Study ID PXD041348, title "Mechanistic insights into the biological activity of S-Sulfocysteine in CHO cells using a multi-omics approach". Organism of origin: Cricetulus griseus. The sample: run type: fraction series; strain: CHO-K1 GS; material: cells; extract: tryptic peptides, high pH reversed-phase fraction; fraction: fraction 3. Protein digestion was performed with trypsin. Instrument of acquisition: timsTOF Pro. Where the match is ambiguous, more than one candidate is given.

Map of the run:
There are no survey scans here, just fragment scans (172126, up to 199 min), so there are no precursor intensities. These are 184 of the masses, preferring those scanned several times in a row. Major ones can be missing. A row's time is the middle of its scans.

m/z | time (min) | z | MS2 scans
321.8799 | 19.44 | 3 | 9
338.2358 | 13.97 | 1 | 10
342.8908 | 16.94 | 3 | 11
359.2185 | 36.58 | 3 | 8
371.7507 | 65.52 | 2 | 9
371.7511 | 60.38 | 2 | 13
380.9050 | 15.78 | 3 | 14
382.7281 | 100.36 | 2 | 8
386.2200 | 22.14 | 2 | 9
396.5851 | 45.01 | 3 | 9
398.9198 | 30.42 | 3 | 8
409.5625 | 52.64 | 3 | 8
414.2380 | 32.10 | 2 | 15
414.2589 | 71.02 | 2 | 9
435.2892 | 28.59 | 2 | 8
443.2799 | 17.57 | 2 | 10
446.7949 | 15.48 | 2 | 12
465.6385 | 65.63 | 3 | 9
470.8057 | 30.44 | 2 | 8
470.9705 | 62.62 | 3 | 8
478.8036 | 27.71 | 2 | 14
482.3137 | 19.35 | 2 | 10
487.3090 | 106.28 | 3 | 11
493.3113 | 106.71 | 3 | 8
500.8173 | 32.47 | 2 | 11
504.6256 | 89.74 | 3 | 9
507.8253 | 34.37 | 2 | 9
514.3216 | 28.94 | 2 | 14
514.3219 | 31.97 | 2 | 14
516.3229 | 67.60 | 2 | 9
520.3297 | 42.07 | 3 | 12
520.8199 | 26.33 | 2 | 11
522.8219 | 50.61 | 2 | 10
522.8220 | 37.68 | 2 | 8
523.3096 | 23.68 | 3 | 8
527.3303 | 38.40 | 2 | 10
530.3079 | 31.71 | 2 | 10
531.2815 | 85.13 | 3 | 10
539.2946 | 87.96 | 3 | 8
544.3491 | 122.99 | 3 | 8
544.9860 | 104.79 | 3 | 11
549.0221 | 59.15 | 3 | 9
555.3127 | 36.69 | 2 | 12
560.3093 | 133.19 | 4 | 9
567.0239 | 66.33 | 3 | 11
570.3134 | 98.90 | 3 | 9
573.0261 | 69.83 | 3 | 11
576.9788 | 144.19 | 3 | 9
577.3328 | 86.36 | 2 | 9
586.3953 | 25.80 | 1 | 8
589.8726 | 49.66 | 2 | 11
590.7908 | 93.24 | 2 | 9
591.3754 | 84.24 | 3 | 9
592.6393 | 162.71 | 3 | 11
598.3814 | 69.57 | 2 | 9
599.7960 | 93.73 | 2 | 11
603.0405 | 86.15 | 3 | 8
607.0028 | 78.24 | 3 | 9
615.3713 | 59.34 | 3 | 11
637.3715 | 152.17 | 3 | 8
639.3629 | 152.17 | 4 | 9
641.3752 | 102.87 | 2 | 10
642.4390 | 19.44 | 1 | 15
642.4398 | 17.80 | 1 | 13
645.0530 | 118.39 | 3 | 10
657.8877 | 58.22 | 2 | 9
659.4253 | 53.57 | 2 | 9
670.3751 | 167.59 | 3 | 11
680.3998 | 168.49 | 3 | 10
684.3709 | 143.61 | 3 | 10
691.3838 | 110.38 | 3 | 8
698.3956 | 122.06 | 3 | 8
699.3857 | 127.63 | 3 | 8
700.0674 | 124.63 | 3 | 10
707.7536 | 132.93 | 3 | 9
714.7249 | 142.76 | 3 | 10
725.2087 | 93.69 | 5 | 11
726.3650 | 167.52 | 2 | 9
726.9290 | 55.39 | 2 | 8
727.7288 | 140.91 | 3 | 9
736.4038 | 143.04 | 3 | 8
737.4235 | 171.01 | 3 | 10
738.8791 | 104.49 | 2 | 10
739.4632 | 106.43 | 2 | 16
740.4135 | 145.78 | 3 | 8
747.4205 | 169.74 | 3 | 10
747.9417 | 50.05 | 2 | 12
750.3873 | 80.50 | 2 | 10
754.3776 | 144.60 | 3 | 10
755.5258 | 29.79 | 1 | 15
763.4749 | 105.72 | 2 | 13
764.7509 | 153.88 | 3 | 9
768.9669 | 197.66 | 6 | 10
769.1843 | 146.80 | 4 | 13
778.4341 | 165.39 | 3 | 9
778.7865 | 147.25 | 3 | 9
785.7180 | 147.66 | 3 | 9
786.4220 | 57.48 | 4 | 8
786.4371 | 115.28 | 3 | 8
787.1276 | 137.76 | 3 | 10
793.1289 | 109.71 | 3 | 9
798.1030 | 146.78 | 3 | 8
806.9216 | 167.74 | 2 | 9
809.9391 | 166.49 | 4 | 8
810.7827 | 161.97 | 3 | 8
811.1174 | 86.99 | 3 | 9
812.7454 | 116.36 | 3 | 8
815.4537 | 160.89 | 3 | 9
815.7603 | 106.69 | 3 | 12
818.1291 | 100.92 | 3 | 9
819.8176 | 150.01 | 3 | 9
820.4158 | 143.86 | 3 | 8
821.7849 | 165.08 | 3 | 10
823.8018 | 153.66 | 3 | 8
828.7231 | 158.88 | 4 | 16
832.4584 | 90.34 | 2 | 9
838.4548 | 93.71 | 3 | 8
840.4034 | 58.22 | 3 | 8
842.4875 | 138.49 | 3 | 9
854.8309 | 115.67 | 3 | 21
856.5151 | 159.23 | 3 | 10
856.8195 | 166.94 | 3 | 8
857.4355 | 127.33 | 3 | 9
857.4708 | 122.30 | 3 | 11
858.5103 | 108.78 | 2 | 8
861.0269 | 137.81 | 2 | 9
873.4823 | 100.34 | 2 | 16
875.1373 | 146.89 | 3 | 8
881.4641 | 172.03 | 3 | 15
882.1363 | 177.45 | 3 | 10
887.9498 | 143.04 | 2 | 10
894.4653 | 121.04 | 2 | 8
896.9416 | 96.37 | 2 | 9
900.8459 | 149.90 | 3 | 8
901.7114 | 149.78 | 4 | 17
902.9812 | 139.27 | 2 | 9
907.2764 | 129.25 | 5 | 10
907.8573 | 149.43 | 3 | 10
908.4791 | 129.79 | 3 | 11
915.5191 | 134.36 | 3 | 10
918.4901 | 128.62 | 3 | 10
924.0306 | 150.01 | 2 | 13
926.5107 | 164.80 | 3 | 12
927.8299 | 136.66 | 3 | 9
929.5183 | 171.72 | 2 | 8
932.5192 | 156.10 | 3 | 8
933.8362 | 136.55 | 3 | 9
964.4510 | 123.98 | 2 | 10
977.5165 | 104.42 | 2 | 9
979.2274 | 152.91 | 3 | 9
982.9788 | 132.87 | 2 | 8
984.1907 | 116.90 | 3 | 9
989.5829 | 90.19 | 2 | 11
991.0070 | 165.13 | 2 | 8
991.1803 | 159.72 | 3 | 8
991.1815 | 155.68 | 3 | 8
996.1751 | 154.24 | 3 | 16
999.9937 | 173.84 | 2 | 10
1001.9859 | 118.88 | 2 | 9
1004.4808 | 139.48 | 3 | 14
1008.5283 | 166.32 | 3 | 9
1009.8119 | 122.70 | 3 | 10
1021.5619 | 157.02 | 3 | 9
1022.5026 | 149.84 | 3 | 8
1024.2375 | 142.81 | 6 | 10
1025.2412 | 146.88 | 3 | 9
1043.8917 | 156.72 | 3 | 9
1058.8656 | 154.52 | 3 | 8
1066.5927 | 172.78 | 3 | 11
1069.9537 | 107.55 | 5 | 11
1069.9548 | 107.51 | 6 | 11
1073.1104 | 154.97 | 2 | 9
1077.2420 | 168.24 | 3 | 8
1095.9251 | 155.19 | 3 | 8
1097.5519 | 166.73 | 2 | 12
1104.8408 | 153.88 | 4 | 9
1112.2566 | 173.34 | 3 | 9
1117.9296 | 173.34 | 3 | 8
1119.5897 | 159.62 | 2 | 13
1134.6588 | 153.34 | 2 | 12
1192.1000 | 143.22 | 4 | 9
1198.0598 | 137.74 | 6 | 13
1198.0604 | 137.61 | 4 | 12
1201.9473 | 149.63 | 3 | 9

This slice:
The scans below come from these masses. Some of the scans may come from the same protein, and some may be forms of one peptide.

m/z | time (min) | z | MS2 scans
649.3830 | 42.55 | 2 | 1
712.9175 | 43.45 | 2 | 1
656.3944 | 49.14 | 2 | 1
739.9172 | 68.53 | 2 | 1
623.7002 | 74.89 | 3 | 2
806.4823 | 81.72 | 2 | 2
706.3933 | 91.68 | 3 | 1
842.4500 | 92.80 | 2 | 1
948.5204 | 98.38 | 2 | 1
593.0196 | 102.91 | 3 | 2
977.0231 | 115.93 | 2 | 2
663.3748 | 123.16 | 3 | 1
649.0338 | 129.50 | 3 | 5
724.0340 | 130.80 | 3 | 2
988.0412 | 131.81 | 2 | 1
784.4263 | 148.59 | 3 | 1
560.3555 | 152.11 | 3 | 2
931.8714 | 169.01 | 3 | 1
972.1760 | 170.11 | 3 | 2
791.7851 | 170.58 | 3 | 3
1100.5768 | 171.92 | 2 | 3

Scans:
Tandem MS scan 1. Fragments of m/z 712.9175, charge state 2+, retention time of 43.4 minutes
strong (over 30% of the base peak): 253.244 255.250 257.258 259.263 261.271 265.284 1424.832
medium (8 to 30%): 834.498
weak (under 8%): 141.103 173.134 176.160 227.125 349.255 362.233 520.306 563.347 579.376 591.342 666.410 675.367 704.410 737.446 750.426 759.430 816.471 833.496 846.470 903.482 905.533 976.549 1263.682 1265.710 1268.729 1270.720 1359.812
Fragment ions: y3 579.376; y4 666.410; y5 737.446; y6 834.498; y7 905.533; b1 362.233; b3 520.306; b4 591.342; b6 759.430; b7 846.470; b8 903.482; a4 563.347; precursor-17^2 704.410; precursor 1424.832
Candidate peptides:
- (+304.21)-GSAAPASGAK(+304.21) - fairly high, 90%
Source protein: Xyloside xylosyltransferase 1 (Xxylt1, A0A8C2LDB0)

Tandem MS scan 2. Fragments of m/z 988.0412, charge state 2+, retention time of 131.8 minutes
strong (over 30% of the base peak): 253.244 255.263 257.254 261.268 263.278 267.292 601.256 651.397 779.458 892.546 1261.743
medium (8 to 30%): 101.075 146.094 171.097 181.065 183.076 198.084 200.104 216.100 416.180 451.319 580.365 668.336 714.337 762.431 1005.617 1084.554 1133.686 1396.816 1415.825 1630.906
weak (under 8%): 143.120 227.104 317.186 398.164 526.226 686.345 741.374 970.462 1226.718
Fragment ions: y1 451.319; y2 580.365; y3 651.397; y4 779.458; y5 892.546; y6 1005.617; y7 1133.686; y8 1261.743; b4 416.180; b6 601.256; b7 714.337; b9 970.462; y4-17 762.431; b2-18 183.076; b4-18 398.164; b5-18 526.226; a7 686.345
Candidate peptides:
- (+42.01)-ASQSQGIQQLLQAEK(+304.21) - high, 99%
Source protein: V-type proton ATPase subunit G (Atp6v1g1, G3HHY9)

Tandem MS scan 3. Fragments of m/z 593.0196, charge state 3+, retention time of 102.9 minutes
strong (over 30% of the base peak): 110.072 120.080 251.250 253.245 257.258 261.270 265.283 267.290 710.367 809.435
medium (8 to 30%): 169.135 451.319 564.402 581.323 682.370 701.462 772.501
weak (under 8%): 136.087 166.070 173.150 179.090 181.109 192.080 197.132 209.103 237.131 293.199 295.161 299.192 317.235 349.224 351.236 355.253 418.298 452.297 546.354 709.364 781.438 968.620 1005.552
Fragment ions: y1 451.319; y2 564.402; y3 701.462; y3^2 351.236; y4 772.501; y6 968.620; b2 581.323; b3 710.367; b4 809.435; b6 1005.552; a3 682.370; a4 781.438; immonium H 110.072; immonium F 120.080
Candidate peptides:
- (+304.21)-FEEVPVAHIK(+304.21) - high, 99%
Source protein: Small ribosomal subunit protein uS11m (Mrps11, G3IHZ9)

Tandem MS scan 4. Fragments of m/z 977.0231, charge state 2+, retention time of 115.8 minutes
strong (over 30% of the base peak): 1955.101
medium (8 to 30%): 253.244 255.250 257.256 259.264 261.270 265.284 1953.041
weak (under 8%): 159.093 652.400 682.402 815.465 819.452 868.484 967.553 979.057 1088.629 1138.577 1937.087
Fragment ions: y11 1138.577; b3 652.400; b4 815.465; precursor 1953.041
Candidate peptides:
- (+304.21)-FSIYPPAPGQESSLR - low, 60%
Source protein: Small ribosomal subunit protein uS11m (Mrps11, G3IHZ9), if the peptide is right

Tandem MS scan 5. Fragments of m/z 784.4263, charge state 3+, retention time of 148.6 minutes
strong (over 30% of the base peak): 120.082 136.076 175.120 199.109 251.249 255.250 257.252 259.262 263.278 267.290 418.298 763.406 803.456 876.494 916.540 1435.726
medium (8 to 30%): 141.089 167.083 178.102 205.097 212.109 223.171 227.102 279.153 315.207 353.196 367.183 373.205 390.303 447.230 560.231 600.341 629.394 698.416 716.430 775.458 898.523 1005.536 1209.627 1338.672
Fragment ions: y1 175.120; y5 600.341; y6 763.406; y7 876.494; y8 1005.536; y10 1209.627; y11 1338.672; y12 1435.726; b1 418.298; b3 629.394; b4 716.430; b5 803.456; b6 916.540; y6-18^2 373.205; b4-18 698.416; b6-18 898.523; a1 390.303; a5 775.458; int. PE-28 199.109; int. GF 205.097; int. PE 227.102; int. PEGFE 560.231; immonium F 120.082; immonium Y 136.076
Candidate peptides:
- (+304.21)-LPNSSLPEGFELYSQLPR - high, 99%
Source protein: RNA polymerase II associated protein 1 (Rpap1, A0A8C2M294)

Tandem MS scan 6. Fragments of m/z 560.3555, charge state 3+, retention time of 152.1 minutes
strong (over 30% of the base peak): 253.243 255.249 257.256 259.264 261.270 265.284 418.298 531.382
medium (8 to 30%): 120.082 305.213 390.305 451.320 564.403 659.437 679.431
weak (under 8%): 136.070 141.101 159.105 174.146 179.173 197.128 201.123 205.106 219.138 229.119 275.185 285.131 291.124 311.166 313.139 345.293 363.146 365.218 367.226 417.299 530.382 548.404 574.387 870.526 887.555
Fragment ions: y1 451.320; y2 564.403; y3 679.431; b1 418.298; b2 531.382; b3 659.437; b5 887.555; b5-17 870.526; a1 390.305; cleaved tag 305.213
Candidate peptides:
- (+304.21)-IIQLDLDLK(+304.21) - high, 99%
Source protein: Xyloside xylosyltransferase 1 (Xxylt1, A0A8C2LDB0)

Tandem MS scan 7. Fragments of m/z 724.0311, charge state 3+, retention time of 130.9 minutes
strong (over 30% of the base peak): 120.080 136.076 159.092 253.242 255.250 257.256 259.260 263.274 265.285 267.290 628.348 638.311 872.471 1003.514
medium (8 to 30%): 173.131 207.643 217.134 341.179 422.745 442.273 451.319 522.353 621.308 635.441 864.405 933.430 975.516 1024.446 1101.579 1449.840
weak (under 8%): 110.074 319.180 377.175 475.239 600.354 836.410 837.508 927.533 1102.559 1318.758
Fragment ions: y1 451.319; y2 522.353; y3 635.441; b3 638.311; b5 864.405; b6 1024.446; a5 836.410; immonium F 120.080; immonium Y 136.076
Candidate peptides:
- (+304.21)-MDSPEC(+57.02)YFNSLAK(+304.21) - high, 99%
Source protein: Kynurenine--oxoglutarate transaminase 3 (Kyat3, A0A9J7FAV6)

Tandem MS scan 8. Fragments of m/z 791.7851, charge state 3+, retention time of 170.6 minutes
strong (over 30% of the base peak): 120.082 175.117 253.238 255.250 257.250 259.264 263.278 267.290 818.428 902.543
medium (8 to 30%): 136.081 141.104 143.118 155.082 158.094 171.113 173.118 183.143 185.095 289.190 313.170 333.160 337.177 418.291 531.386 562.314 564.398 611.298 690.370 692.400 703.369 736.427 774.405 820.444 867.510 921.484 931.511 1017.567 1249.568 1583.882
Fragment ions: y1 175.117; y8 902.543; y9 1017.567; b2 562.314; b3 690.370; b4 818.428; b5 931.511; y1-17 158.094; immonium F 120.082
Candidate peptides:
- (+304.21)-EQQQLLAQLDPSLVAFLR - fairly high, 90%
Source protein: RNA polymerase II associated protein 1 (Rpap1, A0A8C2M294)

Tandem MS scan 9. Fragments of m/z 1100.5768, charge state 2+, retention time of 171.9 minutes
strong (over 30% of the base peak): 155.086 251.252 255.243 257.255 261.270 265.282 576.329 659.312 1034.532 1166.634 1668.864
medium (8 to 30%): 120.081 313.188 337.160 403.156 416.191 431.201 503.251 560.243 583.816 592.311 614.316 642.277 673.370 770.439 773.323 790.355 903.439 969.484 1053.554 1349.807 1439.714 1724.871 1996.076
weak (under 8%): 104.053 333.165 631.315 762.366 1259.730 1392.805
Fragment ions: y10 1034.532; b3 576.329; b5 770.439; b8 1053.554; b9 1166.634; b14 1668.864; int. PGFN 416.191; int. PGFNSG 560.243; immonium M 104.053; immonium F 120.081
Candidate peptides:
- (+304.21)-VGDPPPEGLPGFNSGVMLL - medium, 70%
Source protein: Xyloside xylosyltransferase 1 (Xxylt1, A0A8C2LDB0), if the peptide is right

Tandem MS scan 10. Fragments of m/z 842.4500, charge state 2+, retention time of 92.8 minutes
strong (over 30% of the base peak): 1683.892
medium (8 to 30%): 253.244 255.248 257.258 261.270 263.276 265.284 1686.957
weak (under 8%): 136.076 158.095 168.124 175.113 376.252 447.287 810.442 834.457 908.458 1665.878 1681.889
Fragment ions: y7 908.458; b1 376.252; b2 447.287; y1-17 158.095; precursor 1683.892; immonium Y 136.076
Candidate peptides:
- (+304.21)-AALTDNLNQYTR - fairly high, 90%
Source protein: Kynurenine--oxoglutarate transaminase 3 (Kyat3, A0A9J7FAV6)

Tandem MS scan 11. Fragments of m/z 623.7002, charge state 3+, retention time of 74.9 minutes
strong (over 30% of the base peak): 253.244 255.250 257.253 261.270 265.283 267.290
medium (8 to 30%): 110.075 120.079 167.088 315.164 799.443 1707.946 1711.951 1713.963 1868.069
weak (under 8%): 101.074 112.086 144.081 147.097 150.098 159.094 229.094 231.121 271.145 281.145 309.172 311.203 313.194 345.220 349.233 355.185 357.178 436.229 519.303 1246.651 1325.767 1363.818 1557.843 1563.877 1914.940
Fragment ions: -
Candidate peptides: not identified

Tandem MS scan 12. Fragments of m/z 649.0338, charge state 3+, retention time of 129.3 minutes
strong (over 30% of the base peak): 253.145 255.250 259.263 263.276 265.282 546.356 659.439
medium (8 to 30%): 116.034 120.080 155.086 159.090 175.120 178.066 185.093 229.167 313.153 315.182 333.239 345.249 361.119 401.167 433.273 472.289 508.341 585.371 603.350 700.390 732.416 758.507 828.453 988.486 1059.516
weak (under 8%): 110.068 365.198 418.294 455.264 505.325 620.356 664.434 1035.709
Fragment ions: y1 175.120; y4 472.289; y5 585.371; y6 700.390; y7 828.453; y8 988.486; y9 1059.516; b2 433.273; b3 546.356; b4 659.439; b5 758.507; y4-17 455.264
Candidate peptides:
- (+304.21)-GALLVQAC(+57.02)QDLPSIR - high, 99%
Source protein: RNA polymerase II associated protein 1 (Rpap1, A0A8C2M294)

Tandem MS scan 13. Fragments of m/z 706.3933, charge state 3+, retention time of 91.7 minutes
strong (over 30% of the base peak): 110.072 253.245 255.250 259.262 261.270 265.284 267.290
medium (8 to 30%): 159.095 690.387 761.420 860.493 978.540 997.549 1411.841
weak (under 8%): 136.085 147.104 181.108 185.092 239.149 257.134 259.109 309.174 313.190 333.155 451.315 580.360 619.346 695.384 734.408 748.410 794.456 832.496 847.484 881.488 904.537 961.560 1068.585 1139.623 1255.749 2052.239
Fragment ions: y1 451.315; y2 580.360; y3 695.384; y4 794.456; y5 881.488; y6 978.540; b2 619.346; b3 690.387; b4 761.420; b5 860.493; b6 997.549; b7 1068.585; b8 1139.623; a5 832.496; immonium H 110.072
Candidate peptides:
- (+304.21)-WQAAVHAAPSVDEK(+304.21) - high, 99%
Source protein: 28S ribosomal protein S30 (H671_2g6881, A0A061IG64)

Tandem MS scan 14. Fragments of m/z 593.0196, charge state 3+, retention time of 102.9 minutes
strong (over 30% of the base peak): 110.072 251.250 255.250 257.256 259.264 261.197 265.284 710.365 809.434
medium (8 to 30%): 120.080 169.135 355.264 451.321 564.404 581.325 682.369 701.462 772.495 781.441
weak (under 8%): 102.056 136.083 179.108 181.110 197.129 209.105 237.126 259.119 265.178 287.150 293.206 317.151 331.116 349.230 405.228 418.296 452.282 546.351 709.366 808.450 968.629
The same precursor as scan 3 and at about the same time. The peaks in common include scan 3's b2, b3, b4, y1, y2, y3, y4 and y6.
Fragment ions: y1 451.321; y2 564.404; y3 701.462; y4 772.495; y6 968.629; b1 452.282; b2 581.325; b3 710.365; b4 809.434; a3 682.369; a4 781.441; immonium E 102.056; immonium H 110.072; immonium F 120.080
Candidate peptides:
- (+304.21)-FEEVPVAHIK(+304.21) - high, 99%
Source protein: Small ribosomal subunit protein uS11m (Mrps11, G3IHZ9)

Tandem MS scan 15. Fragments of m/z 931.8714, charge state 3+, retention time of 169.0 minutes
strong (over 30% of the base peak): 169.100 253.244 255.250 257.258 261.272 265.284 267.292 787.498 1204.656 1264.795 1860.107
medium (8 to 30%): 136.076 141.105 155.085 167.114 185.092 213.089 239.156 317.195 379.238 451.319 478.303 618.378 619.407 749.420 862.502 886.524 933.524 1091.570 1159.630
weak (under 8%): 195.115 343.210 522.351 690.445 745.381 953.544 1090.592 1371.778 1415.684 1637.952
Fragment ions: y1 451.319; y2 522.351; y3 619.407; y4 690.445; y5 787.498; y10 1264.795; b3 618.378; b4 749.420; b5 862.502; b7 1091.570; b8 1204.656; int. PPALV 478.303
Candidate peptides:
- (+304.21)-DVVMLDNLPDLPPALVPAPAK(+304.21) - high, 99%
Source protein: RNA polymerase II associated protein 1 (Rpap1, A0A8C2M294)

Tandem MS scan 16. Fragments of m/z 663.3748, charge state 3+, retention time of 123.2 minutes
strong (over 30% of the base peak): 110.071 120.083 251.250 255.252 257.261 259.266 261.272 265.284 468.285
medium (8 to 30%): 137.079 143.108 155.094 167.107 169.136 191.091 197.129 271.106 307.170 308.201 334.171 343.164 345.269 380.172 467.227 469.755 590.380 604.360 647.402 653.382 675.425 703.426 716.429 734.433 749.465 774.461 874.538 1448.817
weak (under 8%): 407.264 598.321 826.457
Fragment ions: y3 653.382; b1 468.285; b5 874.538; y6-18^2 469.755; y9-18^2 598.321
Candidate peptides:
- (+304.21)-YPPIVASMTADSK(+304.21) - very low, 25%
Source protein: 28S ribosomal protein S30 (H671_2g6881, A0A061IG64), if the peptide is right

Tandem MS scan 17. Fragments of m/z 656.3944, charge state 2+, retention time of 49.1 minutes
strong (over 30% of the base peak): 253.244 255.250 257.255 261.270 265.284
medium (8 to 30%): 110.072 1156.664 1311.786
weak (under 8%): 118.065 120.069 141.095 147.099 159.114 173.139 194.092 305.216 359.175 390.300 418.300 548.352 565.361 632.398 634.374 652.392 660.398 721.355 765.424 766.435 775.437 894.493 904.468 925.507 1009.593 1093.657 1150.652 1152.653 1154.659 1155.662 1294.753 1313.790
Fragment ions: y4 652.392; y5 766.435; y6 894.493; b1 418.300; b3 660.398; a1 390.300; a3 632.398; precursor 1311.786; cleaved tag 305.216
Candidate peptides:
- (+304.21)-LQNGGSK(+304.21) - low, 55%
Source protein: RNA polymerase II associated protein 1 (Rpap1, A0A8C2M294), if the peptide is right

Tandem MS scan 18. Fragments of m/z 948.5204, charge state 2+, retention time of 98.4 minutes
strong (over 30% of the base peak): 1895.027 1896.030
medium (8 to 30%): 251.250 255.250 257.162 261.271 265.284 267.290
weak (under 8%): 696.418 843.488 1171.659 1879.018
Fragment ions: y4 696.418; y5 843.488; y8 1171.659; precursor 1896.030
Candidate peptides:
- (+304.21)-QYENTIFTGSK(+304.21) - fairly high, 90%
Source protein: 28S ribosomal protein S30 (H671_2g6881, A0A061IG64)

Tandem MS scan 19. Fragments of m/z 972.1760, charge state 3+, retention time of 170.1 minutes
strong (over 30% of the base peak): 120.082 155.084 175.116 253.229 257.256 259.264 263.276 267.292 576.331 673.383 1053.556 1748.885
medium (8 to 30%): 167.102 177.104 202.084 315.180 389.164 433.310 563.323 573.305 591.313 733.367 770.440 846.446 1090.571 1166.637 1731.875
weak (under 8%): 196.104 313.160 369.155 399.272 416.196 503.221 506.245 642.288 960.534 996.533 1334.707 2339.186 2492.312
Fragment ions: y1 175.116; y4 506.245; y6 733.367; y7 846.446; y9 1090.571; y16 1748.885; y22 2339.186; b3 576.331; b4 673.383; b5 770.440; b7 996.533; b8 1053.556; b9 1166.637; y16-17 1731.875; a2 433.310; int. NS 202.084; int. PGFN 416.196; int. PGFNS 503.221; int. PPPEGL 591.313; immonium F 120.082
Candidate peptides:
- (+304.21)-VGDPPPEGLPGFNSGVMLLNLEAMR - fairly high, 90%
Source protein: Xyloside xylosyltransferase 1 (Xxylt1, A0A8C2LDB0)

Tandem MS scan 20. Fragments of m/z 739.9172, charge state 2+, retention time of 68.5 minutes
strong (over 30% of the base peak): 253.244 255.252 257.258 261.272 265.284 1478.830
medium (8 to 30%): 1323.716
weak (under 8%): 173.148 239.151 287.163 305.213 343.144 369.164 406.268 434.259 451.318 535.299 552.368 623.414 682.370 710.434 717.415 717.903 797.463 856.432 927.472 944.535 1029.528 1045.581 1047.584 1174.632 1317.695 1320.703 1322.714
Fragment ions: y1 451.318; y2 552.368; y4 710.434; y5 797.463; y6 944.535; y7 1045.581; b1 434.259; b2 535.299; b3 682.370; b5 856.432; b6 927.472; precursor 1478.830; cleaved tag 305.213
Candidate peptides:
- (+304.21)-ETFSSATK(+304.21) - fairly high, 90%
Source protein: Xyloside xylosyltransferase 1 (Xxylt1, A0A8C2LDB0)

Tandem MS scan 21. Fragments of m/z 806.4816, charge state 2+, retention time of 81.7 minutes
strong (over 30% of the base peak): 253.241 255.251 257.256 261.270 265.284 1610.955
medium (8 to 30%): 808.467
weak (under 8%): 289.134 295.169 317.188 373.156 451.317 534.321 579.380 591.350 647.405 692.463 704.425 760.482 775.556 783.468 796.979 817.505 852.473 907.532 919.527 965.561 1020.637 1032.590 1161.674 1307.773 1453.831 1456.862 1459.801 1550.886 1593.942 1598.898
Fragment ions: y1 451.317; y5 852.473; y6 965.561; b2 534.321; b3 647.405; b4 760.482; b5 817.505; b7 1032.590
Candidate peptides:
- (+304.21)-TQLLGSQEK(+304.21) - fairly high, 90%
Source protein: 28S ribosomal protein S30 (H671_2g6881, A0A061IG64)

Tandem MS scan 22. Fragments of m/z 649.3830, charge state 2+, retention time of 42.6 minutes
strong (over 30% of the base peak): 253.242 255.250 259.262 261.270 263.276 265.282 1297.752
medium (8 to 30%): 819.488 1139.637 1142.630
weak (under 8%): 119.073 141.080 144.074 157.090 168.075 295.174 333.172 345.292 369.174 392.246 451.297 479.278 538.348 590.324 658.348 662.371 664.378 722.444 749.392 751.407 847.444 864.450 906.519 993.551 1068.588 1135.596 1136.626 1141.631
Fragment ions: y2 538.348; y5 819.488; y6 906.519; b1 392.246; b2 479.278; b6 847.444; precursor 1297.752
Candidate peptides:
- (+304.21)-SSPPSSK(+304.21) - fairly high, 90%
Source protein: Nuclear factor 1 (Nfib, A0A8C2QKN9)

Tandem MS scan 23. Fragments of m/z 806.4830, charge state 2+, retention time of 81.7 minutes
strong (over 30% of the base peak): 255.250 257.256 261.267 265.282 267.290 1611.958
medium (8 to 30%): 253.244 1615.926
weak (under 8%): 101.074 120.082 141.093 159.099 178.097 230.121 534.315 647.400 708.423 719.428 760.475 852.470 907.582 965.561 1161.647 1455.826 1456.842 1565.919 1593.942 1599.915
Same precursor as scan 21 and at about the same time. Shared peaks include scan 21's b2, b3, b4, y5 and y6.
Fragment ions: y3 708.423; y5 852.470; y6 965.561; b2 534.315; b3 647.400; b4 760.475; b8 1161.647; precursor 1611.958
Candidate peptides:
- (+304.21)-TQLLGSQEK(+304.21) - fairly high, 90%
Source protein: 28S ribosomal protein S30 (H671_2g6881, A0A061IG64)

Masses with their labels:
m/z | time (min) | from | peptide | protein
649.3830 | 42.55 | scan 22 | (+304.21)-SSPPSSK(+304.21) | Nfib
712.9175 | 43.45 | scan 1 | (+304.21)-GSAAPASGAK(+304.21) | Xxylt1
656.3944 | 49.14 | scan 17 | (+304.21)-LQNGGSK(+304.21) (uncertain) | Rpap1, if the peptide is right
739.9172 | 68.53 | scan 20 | (+304.21)-ETFSSATK(+304.21) | Xxylt1
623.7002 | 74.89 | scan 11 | unassigned | -
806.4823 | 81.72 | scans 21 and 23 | (+304.21)-TQLLGSQEK(+304.21) | 28S ribosomal protein S30 (A0A061IG64)
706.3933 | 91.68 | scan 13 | (+304.21)-WQAAVHAAPSVDEK(+304.21) | 28S ribosomal protein S30 (A0A061IG64)
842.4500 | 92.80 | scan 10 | (+304.21)-AALTDNLNQYTR | Kyat3
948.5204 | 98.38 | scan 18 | (+304.21)-QYENTIFTGSK(+304.21) | 28S ribosomal protein S30 (A0A061IG64)
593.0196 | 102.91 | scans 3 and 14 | (+304.21)-FEEVPVAHIK(+304.21) | Mrps11
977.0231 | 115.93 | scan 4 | (+304.21)-FSIYPPAPGQESSLR (uncertain) | Mrps11, if the peptide is right
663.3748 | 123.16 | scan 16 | (+304.21)-YPPIVASMTADSK(+304.21) (only a guess) | 28S ribosomal protein S30 (A0A061IG64), if the peptide is right
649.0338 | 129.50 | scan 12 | (+304.21)-GALLVQAC(+57.02)QDLPSIR | Rpap1
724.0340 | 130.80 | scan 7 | (+304.21)-MDSPEC(+57.02)YFNSLAK(+304.21) | Kyat3
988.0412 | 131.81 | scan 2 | (+42.01)-ASQSQGIQQLLQAEK(+304.21) | Atp6v1g1
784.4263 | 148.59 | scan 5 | (+304.21)-LPNSSLPEGFELYSQLPR | Rpap1
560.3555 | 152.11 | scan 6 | (+304.21)-IIQLDLDLK(+304.21) | Xxylt1
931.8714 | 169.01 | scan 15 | (+304.21)-DVVMLDNLPDLPPALVPAPAK(+304.21) | Rpap1
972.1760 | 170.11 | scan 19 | (+304.21)-VGDPPPEGLPGFNSGVMLLNLEAMR | Xxylt1
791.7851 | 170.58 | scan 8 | (+304.21)-EQQQLLAQLDPSLVAFLR | Rpap1
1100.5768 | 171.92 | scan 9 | (+304.21)-VGDPPPEGLPGFNSGVMLL (uncertain) | Xxylt1, if the peptide is right

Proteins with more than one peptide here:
- Scans 1, 6, 19 and 20: 4 peptides of Xyloside xylosyltransferase 1 (Xxylt1, A0A8C2LDB0). These scans cover residues 46-53, 75-84, 221-229 and 276-300 of its 392 residues. Scan 9 may belong here too.
- Scans 5, 8, 12 and 15: 4 peptides of RNA polymerase II associated protein 1 (Rpap1, A0A8C2M294). These scans cover residues 55-75, 246-263, 1041-1055 and 1354-1371 of its 1392 residues. Scan 17 may belong here too.
- Scans 7 and 10: 2 peptides of Kynurenine--oxoglutarate transaminase 3 (Kyat3, A0A9J7FAV6). These scans cover residues 88-99 and 332-344 of its 454 residues.
- Scans 13, 18, 21 and 23: 3 peptides of 28S ribosomal protein S30 (H671_2g6881, A0A061IG64). These scans cover residues 65-78, 268-278 and 437-445 of its 451 residues. Scan 16 may belong here too.